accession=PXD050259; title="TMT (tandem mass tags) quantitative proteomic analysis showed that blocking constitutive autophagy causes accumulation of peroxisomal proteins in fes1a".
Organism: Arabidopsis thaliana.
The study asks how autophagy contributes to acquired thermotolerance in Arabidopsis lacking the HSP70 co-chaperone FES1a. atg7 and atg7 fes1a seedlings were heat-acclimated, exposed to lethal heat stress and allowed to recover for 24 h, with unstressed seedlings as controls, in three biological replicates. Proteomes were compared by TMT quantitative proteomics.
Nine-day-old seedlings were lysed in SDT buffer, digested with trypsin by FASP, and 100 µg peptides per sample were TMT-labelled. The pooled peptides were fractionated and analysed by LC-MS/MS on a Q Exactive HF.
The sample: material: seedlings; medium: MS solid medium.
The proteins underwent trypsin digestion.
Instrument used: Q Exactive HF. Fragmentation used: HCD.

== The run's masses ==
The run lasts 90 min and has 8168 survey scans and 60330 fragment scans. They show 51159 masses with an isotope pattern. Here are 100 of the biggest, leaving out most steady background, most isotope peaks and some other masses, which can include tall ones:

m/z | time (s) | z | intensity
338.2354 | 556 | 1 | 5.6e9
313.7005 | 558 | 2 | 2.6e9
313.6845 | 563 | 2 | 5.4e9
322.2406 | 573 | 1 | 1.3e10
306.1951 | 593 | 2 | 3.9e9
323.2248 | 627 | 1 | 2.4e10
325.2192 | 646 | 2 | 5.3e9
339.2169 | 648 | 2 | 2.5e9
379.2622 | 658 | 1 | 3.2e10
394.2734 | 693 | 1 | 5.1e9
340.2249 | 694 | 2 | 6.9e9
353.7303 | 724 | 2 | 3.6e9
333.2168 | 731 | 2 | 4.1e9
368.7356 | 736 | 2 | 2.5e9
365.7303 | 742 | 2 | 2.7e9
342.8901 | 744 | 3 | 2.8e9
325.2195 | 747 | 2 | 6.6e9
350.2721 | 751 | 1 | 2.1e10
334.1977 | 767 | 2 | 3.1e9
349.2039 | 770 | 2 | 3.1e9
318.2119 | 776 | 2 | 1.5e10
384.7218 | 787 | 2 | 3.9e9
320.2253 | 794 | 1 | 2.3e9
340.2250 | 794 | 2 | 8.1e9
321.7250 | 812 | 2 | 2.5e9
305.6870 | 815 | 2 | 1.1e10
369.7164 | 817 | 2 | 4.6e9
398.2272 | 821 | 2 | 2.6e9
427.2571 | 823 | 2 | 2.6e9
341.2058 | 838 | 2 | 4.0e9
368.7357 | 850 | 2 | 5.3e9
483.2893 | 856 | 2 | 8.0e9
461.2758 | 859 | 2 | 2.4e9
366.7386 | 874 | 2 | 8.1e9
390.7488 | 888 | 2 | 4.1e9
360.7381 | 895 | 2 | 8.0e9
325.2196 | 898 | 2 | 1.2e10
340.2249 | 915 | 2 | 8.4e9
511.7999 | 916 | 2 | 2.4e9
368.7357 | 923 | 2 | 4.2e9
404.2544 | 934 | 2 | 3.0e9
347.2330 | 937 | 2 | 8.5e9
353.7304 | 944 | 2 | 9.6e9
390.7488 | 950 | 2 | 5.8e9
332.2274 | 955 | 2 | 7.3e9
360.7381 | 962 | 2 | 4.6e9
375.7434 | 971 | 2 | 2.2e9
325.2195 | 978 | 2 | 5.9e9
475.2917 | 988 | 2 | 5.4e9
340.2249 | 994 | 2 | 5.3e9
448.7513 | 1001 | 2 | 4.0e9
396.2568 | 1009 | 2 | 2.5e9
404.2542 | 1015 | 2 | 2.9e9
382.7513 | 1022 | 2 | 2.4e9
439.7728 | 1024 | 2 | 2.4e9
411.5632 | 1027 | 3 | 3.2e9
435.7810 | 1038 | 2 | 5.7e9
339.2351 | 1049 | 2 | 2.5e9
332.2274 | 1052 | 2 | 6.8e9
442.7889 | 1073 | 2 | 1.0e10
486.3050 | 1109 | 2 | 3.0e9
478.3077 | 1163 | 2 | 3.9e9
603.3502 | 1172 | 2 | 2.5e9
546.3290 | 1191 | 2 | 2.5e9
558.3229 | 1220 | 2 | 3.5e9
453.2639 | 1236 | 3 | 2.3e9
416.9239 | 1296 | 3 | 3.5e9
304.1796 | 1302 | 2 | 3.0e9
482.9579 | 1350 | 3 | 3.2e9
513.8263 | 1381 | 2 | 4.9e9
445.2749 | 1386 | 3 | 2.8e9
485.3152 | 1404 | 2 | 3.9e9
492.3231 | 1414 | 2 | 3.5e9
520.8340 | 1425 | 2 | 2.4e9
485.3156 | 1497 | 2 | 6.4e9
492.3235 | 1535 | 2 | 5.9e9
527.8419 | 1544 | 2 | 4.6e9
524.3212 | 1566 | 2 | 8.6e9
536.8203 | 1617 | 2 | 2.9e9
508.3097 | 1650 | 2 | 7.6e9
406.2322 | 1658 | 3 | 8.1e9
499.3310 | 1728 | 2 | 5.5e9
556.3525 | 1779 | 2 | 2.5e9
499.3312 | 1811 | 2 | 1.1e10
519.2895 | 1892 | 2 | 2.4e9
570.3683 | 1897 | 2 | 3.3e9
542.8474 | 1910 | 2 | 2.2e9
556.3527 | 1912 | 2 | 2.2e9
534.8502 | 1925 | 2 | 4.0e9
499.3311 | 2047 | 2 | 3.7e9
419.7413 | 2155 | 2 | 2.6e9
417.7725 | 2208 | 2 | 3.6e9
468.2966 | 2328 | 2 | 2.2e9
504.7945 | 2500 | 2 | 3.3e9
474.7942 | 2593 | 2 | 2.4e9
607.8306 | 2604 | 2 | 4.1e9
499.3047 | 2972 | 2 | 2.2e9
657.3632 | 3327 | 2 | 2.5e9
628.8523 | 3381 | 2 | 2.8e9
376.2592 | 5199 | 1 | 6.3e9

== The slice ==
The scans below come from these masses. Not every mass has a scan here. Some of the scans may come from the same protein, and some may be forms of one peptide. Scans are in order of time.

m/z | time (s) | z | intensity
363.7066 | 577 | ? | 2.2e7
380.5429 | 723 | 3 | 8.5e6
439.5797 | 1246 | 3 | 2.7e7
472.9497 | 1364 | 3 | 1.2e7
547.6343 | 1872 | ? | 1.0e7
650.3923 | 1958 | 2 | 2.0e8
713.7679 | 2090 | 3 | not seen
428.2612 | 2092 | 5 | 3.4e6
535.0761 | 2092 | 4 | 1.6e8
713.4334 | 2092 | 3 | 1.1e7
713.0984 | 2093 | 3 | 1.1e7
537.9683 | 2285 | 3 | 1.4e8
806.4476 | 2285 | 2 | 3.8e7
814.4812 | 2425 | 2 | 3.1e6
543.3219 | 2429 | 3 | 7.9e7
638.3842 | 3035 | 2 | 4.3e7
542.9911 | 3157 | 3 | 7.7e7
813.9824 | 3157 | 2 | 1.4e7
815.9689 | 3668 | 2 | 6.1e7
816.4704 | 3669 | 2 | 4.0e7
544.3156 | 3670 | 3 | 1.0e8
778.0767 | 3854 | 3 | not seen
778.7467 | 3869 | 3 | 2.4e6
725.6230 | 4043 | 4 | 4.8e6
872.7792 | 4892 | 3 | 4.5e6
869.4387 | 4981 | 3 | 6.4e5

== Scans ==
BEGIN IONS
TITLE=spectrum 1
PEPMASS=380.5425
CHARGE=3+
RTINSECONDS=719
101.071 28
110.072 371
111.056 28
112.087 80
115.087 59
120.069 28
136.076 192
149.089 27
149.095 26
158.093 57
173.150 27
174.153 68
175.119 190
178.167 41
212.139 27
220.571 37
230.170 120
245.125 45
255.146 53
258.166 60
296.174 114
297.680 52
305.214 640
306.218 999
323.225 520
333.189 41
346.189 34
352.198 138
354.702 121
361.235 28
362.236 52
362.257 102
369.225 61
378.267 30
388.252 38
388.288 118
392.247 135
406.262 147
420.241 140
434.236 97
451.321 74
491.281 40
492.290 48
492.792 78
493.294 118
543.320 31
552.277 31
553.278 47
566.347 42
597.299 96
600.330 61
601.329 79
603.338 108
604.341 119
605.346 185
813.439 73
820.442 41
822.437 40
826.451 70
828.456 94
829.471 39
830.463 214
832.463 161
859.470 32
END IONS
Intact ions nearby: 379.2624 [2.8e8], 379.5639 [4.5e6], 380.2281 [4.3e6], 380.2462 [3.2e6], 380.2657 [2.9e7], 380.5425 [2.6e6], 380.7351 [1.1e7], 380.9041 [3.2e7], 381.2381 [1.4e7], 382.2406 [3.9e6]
Peaks accounted for: 175.119: y_1, 333.189: y_3, 434.236: y_4, 597.299: y_5, 406.262: b_1, 543.320: b_2, 158.093: y_1-NH3, 245.125: y_2-NH3, 378.267: a_1, 110.072: immonium H, 112.087: immonium R-NH3, 136.076: immonium Y, 305.214: whole tag
Leading candidate: (+304.21)-THYTASR, 0.95
Protein: Probable mitochondrial-processing peptidase subunit beta, mitochondrial (MPPbeta, Q42290)

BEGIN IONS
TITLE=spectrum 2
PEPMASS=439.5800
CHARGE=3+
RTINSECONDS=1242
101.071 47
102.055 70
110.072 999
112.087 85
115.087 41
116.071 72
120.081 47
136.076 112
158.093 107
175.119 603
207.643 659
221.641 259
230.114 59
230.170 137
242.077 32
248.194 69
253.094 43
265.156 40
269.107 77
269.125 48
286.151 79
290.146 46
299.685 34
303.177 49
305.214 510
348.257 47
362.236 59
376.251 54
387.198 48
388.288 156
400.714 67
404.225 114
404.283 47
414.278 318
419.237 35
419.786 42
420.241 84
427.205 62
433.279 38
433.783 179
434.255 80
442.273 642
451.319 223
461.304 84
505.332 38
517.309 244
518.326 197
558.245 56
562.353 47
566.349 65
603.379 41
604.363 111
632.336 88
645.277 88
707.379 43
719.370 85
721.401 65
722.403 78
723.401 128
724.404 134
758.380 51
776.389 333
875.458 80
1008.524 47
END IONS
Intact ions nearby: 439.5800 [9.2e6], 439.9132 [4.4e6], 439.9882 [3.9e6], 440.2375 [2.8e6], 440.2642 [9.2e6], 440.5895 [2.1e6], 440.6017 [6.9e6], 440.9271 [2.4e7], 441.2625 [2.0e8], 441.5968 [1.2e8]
Peaks accounted for: 175.119: y_1, 303.177: y_2, 404.225: y_3, 517.309: y_4, 632.336: y_5, 719.370: y_6, 776.389: y_7, 875.458: y_8, 442.273: b_1, 221.641: b_1(2+), 299.685: b_3(2+), 400.714: b_5(2+), 158.093: y_1-NH3, 286.151: y_2-NH3, 387.198: y_3-NH3, 758.380: y_7-H2O, 414.278: a_1, 230.114: internal TQ, 101.071: immonium Q, 110.072: immonium H, 112.087: immonium R-NH3, 305.214: whole tag
Leading candidate: (+304.21)-HVGSDLTQR, 0.99
Protein: Probable mitochondrial-processing peptidase subunit beta, mitochondrial (MPPbeta, Q42290)

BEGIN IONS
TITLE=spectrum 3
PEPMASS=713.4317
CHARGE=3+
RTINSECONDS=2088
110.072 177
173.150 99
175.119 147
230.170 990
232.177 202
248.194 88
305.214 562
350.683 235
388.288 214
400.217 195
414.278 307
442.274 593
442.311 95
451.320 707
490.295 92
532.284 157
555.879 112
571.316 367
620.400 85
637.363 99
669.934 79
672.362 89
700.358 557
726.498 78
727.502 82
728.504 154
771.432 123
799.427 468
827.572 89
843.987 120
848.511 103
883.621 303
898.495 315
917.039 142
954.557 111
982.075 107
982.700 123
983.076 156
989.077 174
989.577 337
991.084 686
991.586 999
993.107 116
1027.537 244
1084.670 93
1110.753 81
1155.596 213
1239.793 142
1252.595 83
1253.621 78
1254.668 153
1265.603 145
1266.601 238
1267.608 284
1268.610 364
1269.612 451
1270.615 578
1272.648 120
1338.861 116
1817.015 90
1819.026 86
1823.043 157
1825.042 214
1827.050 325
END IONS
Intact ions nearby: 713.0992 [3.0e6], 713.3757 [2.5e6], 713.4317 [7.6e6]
Peaks accounted for: 451.320: y_1, 883.621: y_2, 442.311: y_2(2+), 982.700: y_3, 1110.753: y_4, 555.879: y_4(2+), 1239.793: y_5, 620.400: y_5(2+), 1338.861: y_6, 669.934: y_6(2+), 848.511: y_9(2+), 442.274: b_1, 571.316: b_2, 700.358: b_3, 350.683: b_3(2+), 799.427: b_4, 400.217: b_4(2+), 898.495: b_5, 1027.537: b_6, 1155.596: b_7, 1254.668: b_8, 843.987: b_9(2+), 414.278: a_1, 672.362: a_3, 771.432: a_4, 110.072: immonium H, 305.214: whole tag
Leading candidate: (+304.21)-HEEVVEQVK(+304.21)K(+304.21) via the M+1 peak, 0.99
Protein: Probable mitochondrial-processing peptidase subunit beta, mitochondrial (MPPbeta, Q42290)

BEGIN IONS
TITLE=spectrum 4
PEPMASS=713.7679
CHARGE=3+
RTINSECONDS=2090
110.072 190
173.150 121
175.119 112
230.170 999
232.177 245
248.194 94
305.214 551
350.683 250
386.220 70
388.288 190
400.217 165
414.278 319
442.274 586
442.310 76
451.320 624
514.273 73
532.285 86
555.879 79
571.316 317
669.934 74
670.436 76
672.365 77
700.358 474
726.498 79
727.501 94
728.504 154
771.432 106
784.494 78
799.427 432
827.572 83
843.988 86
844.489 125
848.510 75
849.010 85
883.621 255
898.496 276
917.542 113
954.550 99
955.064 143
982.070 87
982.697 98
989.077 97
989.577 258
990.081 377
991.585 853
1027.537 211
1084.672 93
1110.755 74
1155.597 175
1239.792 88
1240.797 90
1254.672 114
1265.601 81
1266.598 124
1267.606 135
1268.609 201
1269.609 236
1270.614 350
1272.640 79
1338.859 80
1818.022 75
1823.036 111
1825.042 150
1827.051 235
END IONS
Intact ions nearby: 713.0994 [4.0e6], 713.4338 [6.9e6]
Peaks accounted for: 451.320: y_1, 883.621: y_2, 442.310: y_2(2+), 982.697: y_3, 1110.755: y_4, 555.879: y_4(2+), 1239.792: y_5, 1338.859: y_6, 669.934: y_6(2+), 848.510: y_9(2+), 442.274: b_1, 571.316: b_2, 700.358: b_3, 350.683: b_3(2+), 799.427: b_4, 400.217: b_4(2+), 898.496: b_5, 1027.537: b_6, 514.273: b_6(2+), 1155.597: b_7, 1254.672: b_8, 843.988: b_9(2+), 414.278: a_1, 672.365: a_3, 771.432: a_4, 110.072: immonium H, 305.214: whole tag, 670.436: y_6(2+) iso1, 844.489: b_9(2+) iso1, 849.010: y_9(2+) iso1, 1240.797: y_5 iso1
Leading candidate: (+304.21)-HEEVVEQVK(+304.21)K(+304.21) via the M+2 peak, 0.99
Protein: Probable mitochondrial-processing peptidase subunit beta, mitochondrial (MPPbeta, Q42290)

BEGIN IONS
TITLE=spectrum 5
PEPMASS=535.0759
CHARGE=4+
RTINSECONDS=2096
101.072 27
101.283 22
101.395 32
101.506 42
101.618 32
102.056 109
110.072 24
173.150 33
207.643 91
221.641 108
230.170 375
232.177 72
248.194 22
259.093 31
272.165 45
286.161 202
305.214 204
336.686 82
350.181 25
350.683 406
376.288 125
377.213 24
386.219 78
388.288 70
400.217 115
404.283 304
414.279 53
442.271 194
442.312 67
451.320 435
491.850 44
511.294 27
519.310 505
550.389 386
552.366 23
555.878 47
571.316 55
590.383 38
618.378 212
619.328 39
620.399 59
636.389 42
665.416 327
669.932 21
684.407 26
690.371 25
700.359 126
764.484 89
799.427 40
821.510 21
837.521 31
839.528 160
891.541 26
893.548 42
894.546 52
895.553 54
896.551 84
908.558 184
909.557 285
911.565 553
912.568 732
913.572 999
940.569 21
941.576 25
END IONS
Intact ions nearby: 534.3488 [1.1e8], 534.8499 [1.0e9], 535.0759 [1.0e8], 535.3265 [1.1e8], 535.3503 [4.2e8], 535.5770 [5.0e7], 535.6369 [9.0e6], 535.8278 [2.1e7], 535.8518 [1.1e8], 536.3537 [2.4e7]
Peaks accounted for: 451.320: y_1, 442.312: y_2(2+), 491.850: y_3(2+), 555.878: y_4(2+), 620.399: y_5(2+), 669.932: y_6(2+), 442.271: b_1, 221.641: b_1(2+), 571.316: b_2, 286.161: b_2(2+), 700.359: b_3, 350.683: b_3(2+), 799.427: b_4, 400.217: b_4(2+), 619.328: b_8-NH3(2+), 414.279: a_1, 101.072: immonium Q, 102.056: immonium E, 110.072: immonium H, 305.214: whole tag
Leading candidate: (+304.21)-HEEVVEQVK(+304.21)K(+304.21), 0.99
Protein: Probable mitochondrial-processing peptidase subunit beta, mitochondrial (MPPbeta, Q42290)

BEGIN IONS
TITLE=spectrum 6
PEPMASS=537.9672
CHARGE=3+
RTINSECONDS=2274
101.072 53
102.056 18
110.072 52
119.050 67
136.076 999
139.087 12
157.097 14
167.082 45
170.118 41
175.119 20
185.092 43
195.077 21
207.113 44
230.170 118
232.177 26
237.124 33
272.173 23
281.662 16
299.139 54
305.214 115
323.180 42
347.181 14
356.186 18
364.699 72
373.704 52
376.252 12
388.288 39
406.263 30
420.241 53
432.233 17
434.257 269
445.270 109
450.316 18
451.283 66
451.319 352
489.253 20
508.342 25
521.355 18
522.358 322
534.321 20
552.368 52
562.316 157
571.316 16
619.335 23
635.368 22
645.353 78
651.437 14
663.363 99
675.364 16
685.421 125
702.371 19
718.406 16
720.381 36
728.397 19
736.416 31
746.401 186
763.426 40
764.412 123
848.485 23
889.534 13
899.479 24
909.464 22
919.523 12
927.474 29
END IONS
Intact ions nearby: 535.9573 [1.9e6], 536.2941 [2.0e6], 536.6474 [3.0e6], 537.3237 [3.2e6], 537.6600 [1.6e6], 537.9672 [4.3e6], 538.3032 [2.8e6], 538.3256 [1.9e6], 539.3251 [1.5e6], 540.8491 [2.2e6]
Peaks accounted for: 451.319: y_1, 522.358: y_2, 685.421: y_3, 848.485: y_4, 434.257: b_1, 562.316: b_2, 663.363: b_3, 764.412: b_4, 927.474: b_5, 645.353: b_3-H2O, 746.401: b_4-H2O, 909.464: b_5-H2O, 406.263: a_1, 534.321: a_2, 635.368: a_3, 736.416: a_4, 899.479: a_5, 101.072: immonium Q, 102.056: immonium E, 136.076: immonium Y, 305.214: whole tag
Leading candidate: (+304.21)-EQTTYYAK(+304.21), 0.99
Protein: Probable mitochondrial-processing peptidase subunit beta, mitochondrial (MPPbeta, Q42290)

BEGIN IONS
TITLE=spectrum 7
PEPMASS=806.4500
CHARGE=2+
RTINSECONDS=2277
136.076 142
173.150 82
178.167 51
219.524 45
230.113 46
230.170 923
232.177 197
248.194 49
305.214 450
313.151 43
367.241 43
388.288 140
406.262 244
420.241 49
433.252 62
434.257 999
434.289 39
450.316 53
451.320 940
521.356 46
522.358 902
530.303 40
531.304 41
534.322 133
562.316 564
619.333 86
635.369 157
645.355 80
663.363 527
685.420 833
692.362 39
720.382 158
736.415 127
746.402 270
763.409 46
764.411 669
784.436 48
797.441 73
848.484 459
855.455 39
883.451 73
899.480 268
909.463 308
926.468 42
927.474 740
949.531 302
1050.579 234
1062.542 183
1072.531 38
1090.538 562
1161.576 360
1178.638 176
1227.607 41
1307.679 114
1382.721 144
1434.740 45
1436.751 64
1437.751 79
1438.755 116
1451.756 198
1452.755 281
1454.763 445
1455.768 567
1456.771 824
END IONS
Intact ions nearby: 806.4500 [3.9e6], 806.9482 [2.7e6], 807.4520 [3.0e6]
Same neutral mass as scan 6, at another charge and at about the same time. Shared peaks include that scan's b_2, b_3, b_4, b_5, y_1, y_2, y_3 and y_4.
Peaks accounted for: 451.320: y_1, 522.358: y_2, 685.420: y_3, 848.484: y_4, 949.531: y_5, 1050.579: y_6, 1178.638: y_7, 434.257: b_1, 562.316: b_2, 663.363: b_3, 764.411: b_4, 927.474: b_5, 1090.538: b_6, 1161.576: b_7, 434.289: y_1-NH3, 645.355: b_3-H2O, 746.402: b_4-H2O, 909.463: b_5-H2O, 1072.531: b_6-H2O, 406.262: a_1, 534.322: a_2, 635.369: a_3, 736.415: a_4, 899.480: a_5, 1062.542: a_6, 797.441: prec-H2O(2+), 230.113: internal QT, 136.076: immonium Y, 305.214: whole tag
Leading candidate: (+304.21)-EQTTYYAK(+304.21), 0.99
Protein: Probable mitochondrial-processing peptidase subunit beta, mitochondrial (MPPbeta, Q42290)

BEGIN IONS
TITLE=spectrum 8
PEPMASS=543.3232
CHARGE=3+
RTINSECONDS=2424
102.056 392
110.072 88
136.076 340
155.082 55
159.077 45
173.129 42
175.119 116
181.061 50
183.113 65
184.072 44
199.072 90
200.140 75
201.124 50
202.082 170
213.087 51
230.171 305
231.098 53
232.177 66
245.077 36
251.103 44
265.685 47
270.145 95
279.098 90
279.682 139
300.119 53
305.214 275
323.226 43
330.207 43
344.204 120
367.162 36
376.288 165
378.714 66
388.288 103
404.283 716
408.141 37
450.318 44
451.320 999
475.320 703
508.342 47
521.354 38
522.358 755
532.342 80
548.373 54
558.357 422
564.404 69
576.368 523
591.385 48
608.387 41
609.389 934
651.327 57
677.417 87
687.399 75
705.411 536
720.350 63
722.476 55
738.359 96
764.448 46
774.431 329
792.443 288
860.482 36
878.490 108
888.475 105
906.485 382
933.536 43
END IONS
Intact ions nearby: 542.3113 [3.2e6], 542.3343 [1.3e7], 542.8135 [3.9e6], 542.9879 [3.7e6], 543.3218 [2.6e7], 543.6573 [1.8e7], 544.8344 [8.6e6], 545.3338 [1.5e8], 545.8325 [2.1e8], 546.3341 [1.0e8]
Peaks accounted for: 451.320: y_1, 522.358: y_2, 609.389: y_3, 722.476: y_4, 404.283: b_1, 475.320: b_2, 576.368: b_3, 705.411: b_4, 792.443: b_5, 906.485: b_6, 591.385: y_3-H2O, 558.357: b_3-H2O, 687.399: b_4-H2O, 774.431: b_5-H2O, 888.475: b_6-H2O, 376.288: a_1, 548.373: a_3, 677.417: a_4, 764.448: a_5, 878.490: a_6, 159.077: internal SA, 173.129: internal LS-CO, 183.113: internal LS-H2O, 184.072: internal SN-H2O, 201.124: internal LS, 202.082: internal SN, 213.087: internal TE-H2O, 231.098: internal TE, 102.056: immonium E, 305.214: whole tag
Leading candidate: (+304.21)-VATESNLSAK(+304.21), 0.99
Protein: Probable mitochondrial-processing peptidase subunit beta, mitochondrial (MPPbeta, Q42290)

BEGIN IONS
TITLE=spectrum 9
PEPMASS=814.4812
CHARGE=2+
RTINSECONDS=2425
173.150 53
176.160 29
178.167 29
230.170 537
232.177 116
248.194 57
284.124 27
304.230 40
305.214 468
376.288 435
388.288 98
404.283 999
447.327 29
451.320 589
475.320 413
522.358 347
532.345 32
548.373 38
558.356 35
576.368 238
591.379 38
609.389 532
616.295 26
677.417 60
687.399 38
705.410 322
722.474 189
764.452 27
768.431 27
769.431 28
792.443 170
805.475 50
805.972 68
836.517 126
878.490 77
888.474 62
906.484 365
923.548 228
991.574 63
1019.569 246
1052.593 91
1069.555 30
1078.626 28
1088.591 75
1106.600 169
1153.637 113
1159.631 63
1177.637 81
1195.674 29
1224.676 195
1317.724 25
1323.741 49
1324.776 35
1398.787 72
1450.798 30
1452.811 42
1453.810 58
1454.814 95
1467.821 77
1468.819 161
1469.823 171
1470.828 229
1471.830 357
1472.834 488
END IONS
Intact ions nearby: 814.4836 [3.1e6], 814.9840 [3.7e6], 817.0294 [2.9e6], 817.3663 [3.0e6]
The same neutral mass as scan 8, in a different charge state and at about the same time. Recurring here: scan 8's b_3, b_4, b_5, b_6, y_1, y_2, y_3 and y_4.
Peaks accounted for: 451.320: y_1, 522.358: y_2, 609.389: y_3, 722.474: y_4, 836.517: y_5, 923.548: y_6, 1052.593: y_7, 1153.637: y_8, 1224.676: y_9, 404.283: b_1, 475.320: b_2, 576.368: b_3, 705.410: b_4, 792.443: b_5, 906.484: b_6, 1019.569: b_7, 1106.600: b_8, 1177.637: b_9, 591.379: y_3-H2O, 558.356: b_3-H2O, 687.399: b_4-H2O, 888.474: b_6-H2O, 1088.591: b_8-H2O, 1159.631: b_9-H2O, 376.288: a_1, 447.327: a_2, 548.373: a_3, 677.417: a_4, 764.452: a_5, 878.490: a_6, 991.574: a_7, 805.475: prec-H2O(2+), 805.972: prec-NH3(2+), 305.214: whole tag
Leading candidate: (+304.21)-VATESNLSAK(+304.21), 0.99
Protein: Probable mitochondrial-processing peptidase subunit beta, mitochondrial (MPPbeta, Q42290)

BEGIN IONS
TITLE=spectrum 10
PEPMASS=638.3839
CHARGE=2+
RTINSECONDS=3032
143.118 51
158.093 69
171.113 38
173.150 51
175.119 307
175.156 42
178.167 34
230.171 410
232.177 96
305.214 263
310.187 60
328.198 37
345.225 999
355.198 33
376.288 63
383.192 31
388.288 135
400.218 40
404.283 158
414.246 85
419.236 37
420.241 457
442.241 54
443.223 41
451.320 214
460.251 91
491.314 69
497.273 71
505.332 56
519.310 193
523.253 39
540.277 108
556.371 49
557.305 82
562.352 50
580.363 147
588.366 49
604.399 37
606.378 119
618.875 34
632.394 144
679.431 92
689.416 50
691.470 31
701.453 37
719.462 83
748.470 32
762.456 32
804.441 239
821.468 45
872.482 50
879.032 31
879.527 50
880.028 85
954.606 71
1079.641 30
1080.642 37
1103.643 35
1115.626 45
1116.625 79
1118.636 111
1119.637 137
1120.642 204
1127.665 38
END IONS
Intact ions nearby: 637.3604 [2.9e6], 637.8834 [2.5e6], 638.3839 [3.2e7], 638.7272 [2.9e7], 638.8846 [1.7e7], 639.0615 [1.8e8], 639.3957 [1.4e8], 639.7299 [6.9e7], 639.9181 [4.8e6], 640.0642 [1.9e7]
Peaks accounted for: 175.119: y_1, 345.225: y_3, 460.251: y_4, 557.305: y_5, 872.482: y_8, 404.283: b_1, 505.332: b_2, 606.378: b_3, 719.462: b_4, 158.093: y_1-NH3, 328.198: y_3-NH3, 442.241: y_4-H2O, 443.223: y_4-NH3, 540.277: y_5-NH3, 588.366: b_3-H2O, 701.453: b_4-H2O, 376.288: a_1, 691.470: a_4, 383.192: internal LPN(+0.98)G, 305.214: whole tag
Leading candidate: (+304.21)-VTTLPN(+0.98)GLR, 0.99
Protein: Probable mitochondrial-processing peptidase subunit beta, mitochondrial (MPPbeta, Q42290)

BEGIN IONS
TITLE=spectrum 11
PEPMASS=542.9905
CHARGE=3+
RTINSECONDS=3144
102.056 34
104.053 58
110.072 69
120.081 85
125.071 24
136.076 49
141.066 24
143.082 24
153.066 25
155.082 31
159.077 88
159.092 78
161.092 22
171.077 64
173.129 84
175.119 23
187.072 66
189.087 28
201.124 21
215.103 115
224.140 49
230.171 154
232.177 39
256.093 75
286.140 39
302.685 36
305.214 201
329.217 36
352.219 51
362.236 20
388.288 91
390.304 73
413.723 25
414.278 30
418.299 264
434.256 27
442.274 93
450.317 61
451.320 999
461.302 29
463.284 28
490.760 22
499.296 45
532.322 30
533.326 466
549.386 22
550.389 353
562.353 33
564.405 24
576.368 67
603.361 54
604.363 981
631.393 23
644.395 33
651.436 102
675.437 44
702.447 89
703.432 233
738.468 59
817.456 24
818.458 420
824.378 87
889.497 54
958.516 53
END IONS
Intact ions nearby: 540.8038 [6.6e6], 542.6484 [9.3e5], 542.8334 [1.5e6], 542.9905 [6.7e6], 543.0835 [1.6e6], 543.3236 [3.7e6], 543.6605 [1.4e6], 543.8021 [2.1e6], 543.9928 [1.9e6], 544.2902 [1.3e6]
Peaks accounted for: 451.320: y_1, 550.389: y_2, 651.436: y_3, 738.468: y_4, 418.299: b_1, 533.326: b_2, 604.363: b_3, 703.432: b_4, 818.458: b_5, 889.497: b_6, 958.516: b_7-H2O, 390.304: a_1, 576.368: a_3, 675.437: a_4, 141.066: internal AS-H2O, 159.077: internal AS, 161.092: internal ST-CO, 171.077: internal ST-H2O, 173.129: internal TV-CO, 187.072: internal DA, 189.087: internal ST, 201.124: internal TV, 215.103: internal VD, 286.140: internal DAV, 305.214: whole tag
Leading candidate: (+304.21)-IDAVDASTVK(+304.21), 0.99
Protein: Probable mitochondrial-processing peptidase subunit beta, mitochondrial (MPPbeta, Q42290)

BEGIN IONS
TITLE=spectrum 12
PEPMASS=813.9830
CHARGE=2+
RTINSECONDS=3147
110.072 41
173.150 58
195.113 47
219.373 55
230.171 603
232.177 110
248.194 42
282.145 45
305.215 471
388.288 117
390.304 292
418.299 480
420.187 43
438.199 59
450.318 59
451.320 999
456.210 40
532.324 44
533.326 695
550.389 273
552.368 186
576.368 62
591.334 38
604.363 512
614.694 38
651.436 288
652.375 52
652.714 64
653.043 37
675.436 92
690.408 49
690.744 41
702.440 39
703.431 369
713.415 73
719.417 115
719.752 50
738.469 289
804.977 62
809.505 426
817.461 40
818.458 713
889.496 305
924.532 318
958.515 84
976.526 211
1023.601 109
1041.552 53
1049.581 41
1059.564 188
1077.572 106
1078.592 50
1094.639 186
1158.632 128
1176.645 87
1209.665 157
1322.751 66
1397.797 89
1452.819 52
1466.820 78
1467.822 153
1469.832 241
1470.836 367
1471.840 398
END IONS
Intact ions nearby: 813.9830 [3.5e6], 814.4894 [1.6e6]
Same neutral mass as scan 11, in a different charge state and at about the same time. Recurring here: scan 11's b_3, b_4, b_5, b_6, y_1, y_2, y_3 and y_4.
Peaks accounted for: 451.320: y_1, 550.389: y_2, 651.436: y_3, 738.469: y_4, 809.505: y_5, 924.532: y_6, 1023.601: y_7, 1094.639: y_8, 1209.665: y_9, 418.299: b_1, 533.326: b_2, 604.363: b_3, 703.431: b_4, 818.458: b_5, 889.496: b_6, 976.526: b_7, 1077.572: b_8, 1176.645: b_9, 958.515: b_7-H2O, 1059.564: b_8-H2O, 1158.632: b_9-H2O, 390.304: a_1, 576.368: a_3, 675.436: a_4, 1049.581: a_8, 804.977: prec-H2O(2+), 305.215: whole tag
Leading candidate: (+304.21)-IDAVDASTVK(+304.21), 0.99
Protein: Probable mitochondrial-processing peptidase subunit beta, mitochondrial (MPPbeta, Q42290)

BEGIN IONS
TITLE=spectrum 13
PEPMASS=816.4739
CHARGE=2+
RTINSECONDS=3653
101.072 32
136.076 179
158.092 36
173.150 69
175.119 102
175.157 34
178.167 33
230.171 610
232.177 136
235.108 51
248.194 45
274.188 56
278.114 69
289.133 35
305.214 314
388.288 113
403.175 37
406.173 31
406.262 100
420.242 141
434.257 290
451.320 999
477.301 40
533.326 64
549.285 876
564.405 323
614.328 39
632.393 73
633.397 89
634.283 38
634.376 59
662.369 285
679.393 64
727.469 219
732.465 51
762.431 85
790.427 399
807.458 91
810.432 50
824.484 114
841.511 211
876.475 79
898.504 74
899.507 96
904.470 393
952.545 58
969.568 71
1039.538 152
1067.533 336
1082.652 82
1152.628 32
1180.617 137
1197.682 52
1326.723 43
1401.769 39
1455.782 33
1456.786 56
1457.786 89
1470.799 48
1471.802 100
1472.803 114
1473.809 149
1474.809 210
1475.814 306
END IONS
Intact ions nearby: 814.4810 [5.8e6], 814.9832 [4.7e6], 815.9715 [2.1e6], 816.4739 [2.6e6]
Peaks accounted for: 451.320: y_1, 564.405: y_2, 727.469: y_3, 841.511: y_4, 969.568: y_5, 1082.652: y_6, 1197.682: y_7, 434.257: b_1, 549.285: b_2, 662.369: b_3, 790.427: b_4, 904.470: b_5, 1067.533: b_6, 1180.617: b_7, 824.484: y_4-NH3, 952.545: y_5-NH3, 406.262: a_1, 634.376: a_3, 762.431: a_4, 876.475: a_5, 1039.538: a_6, 1152.628: a_7, 807.458: prec-NH3(2+), 278.114: internal NY, 406.173: internal QNY, 101.072: immonium Q, 136.076: immonium Y, 305.214: whole tag
Leading candidate: (+304.21)-EDLQNYIK(+304.21) via the M+1 peak, 0.99
Protein: Probable mitochondrial-processing peptidase subunit beta, mitochondrial (MPPbeta, Q42290)

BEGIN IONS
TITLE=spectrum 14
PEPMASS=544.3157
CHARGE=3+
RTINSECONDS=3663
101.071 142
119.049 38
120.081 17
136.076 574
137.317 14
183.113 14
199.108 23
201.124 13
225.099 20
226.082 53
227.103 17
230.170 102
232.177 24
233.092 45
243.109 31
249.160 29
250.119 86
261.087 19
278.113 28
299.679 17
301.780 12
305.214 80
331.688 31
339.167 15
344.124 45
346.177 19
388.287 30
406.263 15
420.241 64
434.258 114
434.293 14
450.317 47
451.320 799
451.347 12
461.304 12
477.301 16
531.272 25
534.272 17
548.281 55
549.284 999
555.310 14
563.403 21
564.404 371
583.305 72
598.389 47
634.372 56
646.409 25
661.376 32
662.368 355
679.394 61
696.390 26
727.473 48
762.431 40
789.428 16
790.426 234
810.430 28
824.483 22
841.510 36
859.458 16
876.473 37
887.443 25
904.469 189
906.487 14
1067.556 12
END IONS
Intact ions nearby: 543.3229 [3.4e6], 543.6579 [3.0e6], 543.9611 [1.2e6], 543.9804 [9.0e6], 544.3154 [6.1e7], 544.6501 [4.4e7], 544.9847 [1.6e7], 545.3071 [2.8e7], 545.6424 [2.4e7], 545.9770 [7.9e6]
Peaks accounted for: 451.320: y_1, 564.404: y_2, 727.473: y_3, 841.510: y_4, 434.258: b_1, 549.284: b_2, 662.368: b_3, 790.426: b_4, 904.469: b_5, 434.293: y_1-NH3, 824.483: y_4-NH3, 531.272: b_2-H2O, 887.443: b_5-NH3, 406.263: a_1, 634.372: a_3, 762.431: a_4, 876.473: a_5, 243.109: internal QN, 250.119: internal NY-CO, 278.113: internal NY, 101.071: immonium Q, 136.076: immonium Y, 305.214: whole tag
Leading candidate: (+304.21)-EDLQNYIK(+304.21), 0.99
Protein: Probable mitochondrial-processing peptidase subunit beta, mitochondrial (MPPbeta, Q42290)

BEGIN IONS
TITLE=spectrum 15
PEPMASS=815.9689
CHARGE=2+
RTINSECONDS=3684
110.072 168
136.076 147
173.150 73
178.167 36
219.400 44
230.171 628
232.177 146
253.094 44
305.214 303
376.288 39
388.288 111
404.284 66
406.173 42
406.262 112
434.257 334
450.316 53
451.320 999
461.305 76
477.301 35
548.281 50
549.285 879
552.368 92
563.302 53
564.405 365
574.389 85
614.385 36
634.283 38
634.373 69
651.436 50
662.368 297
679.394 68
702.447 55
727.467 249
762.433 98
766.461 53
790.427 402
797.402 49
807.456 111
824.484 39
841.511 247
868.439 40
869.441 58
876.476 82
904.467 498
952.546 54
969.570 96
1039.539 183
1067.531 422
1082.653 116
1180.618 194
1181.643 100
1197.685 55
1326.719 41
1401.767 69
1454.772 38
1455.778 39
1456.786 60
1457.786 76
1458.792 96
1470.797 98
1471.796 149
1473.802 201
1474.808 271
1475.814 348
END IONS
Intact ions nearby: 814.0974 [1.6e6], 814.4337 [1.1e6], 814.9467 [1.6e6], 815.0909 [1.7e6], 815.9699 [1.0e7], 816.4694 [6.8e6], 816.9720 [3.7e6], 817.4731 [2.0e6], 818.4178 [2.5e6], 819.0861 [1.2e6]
The same neutral mass as scan 14, at another charge and at about the same time. Shared peaks include scan 14's b_2, b_3, b_4, b_5, y_1, y_2, y_3 and y_4.
Peaks accounted for: 451.320: y_1, 564.405: y_2, 727.467: y_3, 841.511: y_4, 969.570: y_5, 1082.653: y_6, 1197.685: y_7, 434.257: b_1, 549.285: b_2, 662.368: b_3, 790.427: b_4, 904.467: b_5, 1067.531: b_6, 1180.618: b_7, 824.484: y_4-NH3, 952.546: y_5-NH3, 406.262: a_1, 634.373: a_3, 762.433: a_4, 876.476: a_5, 1039.539: a_6, 807.456: prec-NH3(2+), 406.173: internal QNY, 136.076: immonium Y, 305.214: whole tag
Leading candidate: (+304.21)-EDLQNYIK(+304.21), 0.99
Protein: Probable mitochondrial-processing peptidase subunit beta, mitochondrial (MPPbeta, Q42290)
Likely co-fragmented peptide: (+304.21)-VGIQWDDGSDYHDVTK(+304.21), charge 3, m/z 815.09; its peaks: 461.305: b_2, 552.368: y_2, 574.389: b_3, 651.436: y_3, 702.447: b_4, 766.461: y_4

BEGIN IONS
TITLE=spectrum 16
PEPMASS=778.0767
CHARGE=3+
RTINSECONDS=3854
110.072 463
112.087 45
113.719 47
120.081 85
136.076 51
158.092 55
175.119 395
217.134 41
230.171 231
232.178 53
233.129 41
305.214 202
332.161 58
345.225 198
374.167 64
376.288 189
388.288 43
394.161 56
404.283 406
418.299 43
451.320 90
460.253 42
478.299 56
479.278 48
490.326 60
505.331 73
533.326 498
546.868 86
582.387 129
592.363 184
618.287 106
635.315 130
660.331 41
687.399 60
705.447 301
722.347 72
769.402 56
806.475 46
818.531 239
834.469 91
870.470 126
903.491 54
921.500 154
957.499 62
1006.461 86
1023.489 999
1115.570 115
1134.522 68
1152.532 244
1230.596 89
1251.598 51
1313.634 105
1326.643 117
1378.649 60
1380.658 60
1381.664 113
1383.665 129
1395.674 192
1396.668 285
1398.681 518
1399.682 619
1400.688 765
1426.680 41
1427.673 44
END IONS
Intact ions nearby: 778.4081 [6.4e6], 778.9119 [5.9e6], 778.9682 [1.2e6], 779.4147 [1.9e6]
Peaks accounted for: 175.119: y_1, 345.225: y_3, 460.253: y_4, 660.331: y_6, 870.470: y_8, 957.499: y_9, 1115.570: y_11, 1230.596: y_12, 479.278: b_2, 592.363: b_3, 705.447: b_4, 818.531: b_5, 478.299: b_6(2+), 158.092: y_1-NH3, 1313.634: y_13-CH4SO, 110.072: immonium H, 112.087: immonium R-NH3, 305.214: whole tag
Leading candidate: (+304.21)-SSLLLHM(+15.99)DGTSPIAEDIGR, 0.99
Protein: Probable mitochondrial-processing peptidase subunit beta, mitochondrial (MPPbeta, Q42290)
Likely co-fragmented peptide: (+304.21)-VEPGFSPFSER, charge 2, m/z 778.41; its peaks: 533.326: b_2, 635.315: y_5, 687.399: b_4, 722.347: y_6, 834.469: b_5, 921.500: b_6, 1023.489: y_9, 1152.532: y_10

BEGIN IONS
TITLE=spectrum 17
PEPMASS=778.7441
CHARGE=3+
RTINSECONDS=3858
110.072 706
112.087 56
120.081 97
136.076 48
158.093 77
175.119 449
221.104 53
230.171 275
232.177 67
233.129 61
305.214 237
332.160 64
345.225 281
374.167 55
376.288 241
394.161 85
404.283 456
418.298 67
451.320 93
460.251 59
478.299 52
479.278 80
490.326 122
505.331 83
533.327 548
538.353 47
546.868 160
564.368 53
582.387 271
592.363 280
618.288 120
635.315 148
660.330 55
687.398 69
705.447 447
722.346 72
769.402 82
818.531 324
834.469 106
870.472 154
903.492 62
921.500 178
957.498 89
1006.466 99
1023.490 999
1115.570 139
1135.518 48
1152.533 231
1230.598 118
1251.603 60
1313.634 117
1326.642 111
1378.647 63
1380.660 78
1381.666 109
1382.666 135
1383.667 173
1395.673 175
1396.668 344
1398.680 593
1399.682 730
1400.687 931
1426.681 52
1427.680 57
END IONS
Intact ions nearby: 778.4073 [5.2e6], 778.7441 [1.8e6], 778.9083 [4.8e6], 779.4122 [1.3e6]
Peaks accounted for: 175.119: y_1, 345.225: y_3, 460.251: y_4, 660.330: y_6, 870.472: y_8, 957.498: y_9, 1115.570: y_11, 1230.598: y_12, 479.278: b_2, 592.363: b_3, 705.447: b_4, 818.531: b_5, 478.299: b_6(2+), 158.093: y_1-NH3, 1313.634: y_13-CH4SO, 564.368: a_3, 110.072: immonium H, 112.087: immonium R-NH3, 305.214: whole tag
Leading candidate: (+304.21)-SSLLLHM(+15.99)DGTSPIAEDIGR via the M+2 peak, 0.99
Protein: Probable mitochondrial-processing peptidase subunit beta, mitochondrial (MPPbeta, Q42290)

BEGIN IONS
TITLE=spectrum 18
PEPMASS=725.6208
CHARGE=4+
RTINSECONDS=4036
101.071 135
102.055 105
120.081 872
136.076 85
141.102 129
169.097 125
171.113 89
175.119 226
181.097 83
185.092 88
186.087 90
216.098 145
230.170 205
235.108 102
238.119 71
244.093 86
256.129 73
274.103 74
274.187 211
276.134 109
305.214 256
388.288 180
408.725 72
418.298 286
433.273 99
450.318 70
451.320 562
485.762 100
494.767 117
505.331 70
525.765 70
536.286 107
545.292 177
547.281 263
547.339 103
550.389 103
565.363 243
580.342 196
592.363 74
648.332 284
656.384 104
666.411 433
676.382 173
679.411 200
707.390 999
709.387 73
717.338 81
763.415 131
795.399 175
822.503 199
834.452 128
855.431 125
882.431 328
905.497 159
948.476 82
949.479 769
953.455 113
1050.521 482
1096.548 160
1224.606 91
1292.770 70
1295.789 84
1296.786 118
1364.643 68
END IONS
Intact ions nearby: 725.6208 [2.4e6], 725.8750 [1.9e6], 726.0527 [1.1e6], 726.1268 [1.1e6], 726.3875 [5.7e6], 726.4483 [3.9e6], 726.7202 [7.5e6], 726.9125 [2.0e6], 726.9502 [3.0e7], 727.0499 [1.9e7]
Peaks accounted for: 175.119: y_1, 274.187: y_2, 547.281: y_5, 648.332: y_6, 795.399: y_7, 882.431: y_8, 1050.521: y_10, 525.765: y_10(2+), 1364.643: y_13, 1096.548: y_21(2+), 418.298: b_1, 505.331: b_2, 592.363: b_3, 707.390: b_4, 905.497: b_6, 141.102: internal PA-CO, 169.097: internal PA, 171.113: internal VA, 186.087: internal AN, 216.098: internal SQ, 235.108: internal SF, 238.119: internal PAS-H2O, 244.093: internal NE, 256.129: internal PAS, 274.103: internal GSE, 101.071: immonium Q, 102.055: immonium E, 120.081: immonium F, 305.214: whole tag
Leading candidate: (+304.21)-LSSDPTTTSQLVANEPASFTGSEVR via the M+1 peak, 0.95
Protein: Probable mitochondrial-processing peptidase subunit beta, mitochondrial (MPPbeta, Q42290)

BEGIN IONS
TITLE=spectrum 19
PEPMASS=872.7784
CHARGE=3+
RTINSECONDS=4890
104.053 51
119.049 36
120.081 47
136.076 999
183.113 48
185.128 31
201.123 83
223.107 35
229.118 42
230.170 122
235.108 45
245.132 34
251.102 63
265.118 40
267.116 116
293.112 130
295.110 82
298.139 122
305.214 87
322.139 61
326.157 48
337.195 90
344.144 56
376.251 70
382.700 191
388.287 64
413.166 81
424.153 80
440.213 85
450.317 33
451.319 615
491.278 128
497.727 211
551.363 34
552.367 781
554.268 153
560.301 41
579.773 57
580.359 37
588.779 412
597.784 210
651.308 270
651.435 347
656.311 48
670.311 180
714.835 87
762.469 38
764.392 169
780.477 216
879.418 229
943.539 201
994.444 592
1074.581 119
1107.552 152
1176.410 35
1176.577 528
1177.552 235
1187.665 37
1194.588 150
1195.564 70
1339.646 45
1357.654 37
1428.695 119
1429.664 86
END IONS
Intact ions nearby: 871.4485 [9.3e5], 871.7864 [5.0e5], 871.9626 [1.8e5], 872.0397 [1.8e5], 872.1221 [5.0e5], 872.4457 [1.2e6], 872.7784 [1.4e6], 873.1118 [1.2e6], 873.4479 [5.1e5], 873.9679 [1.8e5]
Peaks accounted for: 451.319: y_1, 552.367: y_2, 651.435: y_3, 780.477: y_4, 943.539: y_5, 1074.581: y_6, 1187.665: y_7, 376.251: b_1, 491.278: b_2, 651.308: b_3, 764.392: b_4, 879.418: b_5, 994.444: b_6, 762.469: y_4-H2O, 183.113: internal LS-H2O, 185.128: internal AI, 201.123: internal LS, 223.107: internal SY-CO, 229.118: internal LD, 235.108: internal YA, 245.132: internal IM, 251.102: internal SY, 265.118: internal YE-CO, 267.116: internal MY-CO, 293.112: internal YE, 295.110: internal MY, 322.139: internal SYA, 344.144: internal LDD, 424.153: internal MYE, 104.053: immonium M, 136.076: immonium Y, 305.214: whole tag
Leading candidate: (+304.21)-ADC(+57.02)LDDLSYAIMYEVTK(+304.21) via the M+1 peak, 0.99
Protein: Probable mitochondrial-processing peptidase subunit beta, mitochondrial (MPPbeta, Q42290)

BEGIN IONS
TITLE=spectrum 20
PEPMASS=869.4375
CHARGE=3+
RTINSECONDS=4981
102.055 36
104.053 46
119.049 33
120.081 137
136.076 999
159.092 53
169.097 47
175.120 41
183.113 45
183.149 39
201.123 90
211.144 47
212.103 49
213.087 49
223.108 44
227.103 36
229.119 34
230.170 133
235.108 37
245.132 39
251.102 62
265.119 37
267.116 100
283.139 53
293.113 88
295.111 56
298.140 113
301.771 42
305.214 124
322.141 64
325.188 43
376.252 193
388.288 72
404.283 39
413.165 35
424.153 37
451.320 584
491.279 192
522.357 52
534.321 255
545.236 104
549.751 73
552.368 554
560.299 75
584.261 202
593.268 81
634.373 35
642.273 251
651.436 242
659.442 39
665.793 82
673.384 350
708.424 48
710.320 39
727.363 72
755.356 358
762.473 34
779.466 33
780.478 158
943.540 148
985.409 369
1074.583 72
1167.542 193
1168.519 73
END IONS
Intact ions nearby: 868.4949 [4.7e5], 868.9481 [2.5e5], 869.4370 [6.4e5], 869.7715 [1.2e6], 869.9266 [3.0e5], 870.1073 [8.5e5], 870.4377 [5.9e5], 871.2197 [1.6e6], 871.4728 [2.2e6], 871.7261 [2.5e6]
Peaks accounted for: 451.320: y_1, 552.368: y_2, 651.436: y_3, 780.478: y_4, 943.540: y_5, 1074.583: y_6, 376.252: b_1, 491.279: b_2, 642.273: b_3, 755.356: b_4, 985.409: b_6, 762.473: y_4-H2O, 727.363: a_4, 183.113: internal LS-H2O, 201.123: internal LS, 223.108: internal SY-CO, 229.119: internal LD, 235.108: internal YA, 245.132: internal IM, 251.102: internal SY, 265.119: internal YE-CO, 267.116: internal MY-CO, 293.113: internal YE, 295.111: internal MY, 322.141: internal SYA, 424.153: internal MYE, 102.055: immonium E, 104.053: immonium M, 136.076: immonium Y, 305.214: whole tag
Leading candidate: (+304.21)-ADC(+47.98)LDDLSYAIMYEVTK(+304.21), 0.90
Protein: Probable mitochondrial-processing peptidase subunit beta, mitochondrial (MPPbeta, Q42290)

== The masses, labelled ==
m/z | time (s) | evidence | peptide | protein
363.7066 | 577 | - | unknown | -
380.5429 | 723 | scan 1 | (+304.21)-THYTASR | MPPbeta
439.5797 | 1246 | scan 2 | (+304.21)-HVGSDLTQR | MPPbeta
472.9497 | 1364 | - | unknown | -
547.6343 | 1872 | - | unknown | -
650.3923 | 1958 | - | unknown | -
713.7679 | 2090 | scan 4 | (+304.21)-HEEVVEQVK(+304.21)K(+304.21) via the M+2 peak | MPPbeta
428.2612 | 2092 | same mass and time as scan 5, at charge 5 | (+304.21)-HEEVVEQVK(+304.21)K(+304.21) | MPPbeta
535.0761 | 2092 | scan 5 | (+304.21)-HEEVVEQVK(+304.21)K(+304.21) | MPPbeta
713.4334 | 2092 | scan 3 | (+304.21)-HEEVVEQVK(+304.21)K(+304.21) via the M+1 peak | MPPbeta
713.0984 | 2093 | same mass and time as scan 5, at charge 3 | (+304.21)-HEEVVEQVK(+304.21)K(+304.21) | MPPbeta
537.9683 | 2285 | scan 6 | (+304.21)-EQTTYYAK(+304.21) | MPPbeta
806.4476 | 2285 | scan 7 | (+304.21)-EQTTYYAK(+304.21) | MPPbeta
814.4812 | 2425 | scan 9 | (+304.21)-VATESNLSAK(+304.21) | MPPbeta
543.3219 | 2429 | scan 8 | (+304.21)-VATESNLSAK(+304.21) | MPPbeta
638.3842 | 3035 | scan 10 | (+304.21)-VTTLPN(+0.98)GLR | MPPbeta
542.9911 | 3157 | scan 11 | (+304.21)-IDAVDASTVK(+304.21) | MPPbeta
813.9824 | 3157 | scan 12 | (+304.21)-IDAVDASTVK(+304.21) | MPPbeta
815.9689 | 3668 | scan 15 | (+304.21)-EDLQNYIK(+304.21) | MPPbeta
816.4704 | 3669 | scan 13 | (+304.21)-EDLQNYIK(+304.21) via the M+1 peak | MPPbeta
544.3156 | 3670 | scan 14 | (+304.21)-EDLQNYIK(+304.21) | MPPbeta
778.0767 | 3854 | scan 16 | (+304.21)-SSLLLHM(+15.99)DGTSPIAEDIGR | MPPbeta
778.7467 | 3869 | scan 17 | (+304.21)-SSLLLHM(+15.99)DGTSPIAEDIGR via the M+2 peak | MPPbeta
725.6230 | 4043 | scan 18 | (+304.21)-LSSDPTTTSQLVANEPASFTGSEVR via the M+1 peak | MPPbeta
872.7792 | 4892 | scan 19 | (+304.21)-ADC(+57.02)LDDLSYAIMYEVTK(+304.21) via the M+1 peak | MPPbeta
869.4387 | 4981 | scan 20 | (+304.21)-ADC(+47.98)LDDLSYAIMYEVTK(+304.21) | MPPbeta

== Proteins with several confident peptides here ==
- Scans 1, 2, 3, 4, 5, 6, 7, 8, 9, 10, 11, 12, 13, 14, 15, 16, 17, 18, 19 and 20: 11 peptides of Probable mitochondrial-processing peptidase subunit beta, mitochondrial (MPPbeta, Q42290). These scans cover residues 99-117, 177-184, 264-278, 289-298, 303-327, 374-382, 413-429, 448-466 and 484-493 of its 531 residues.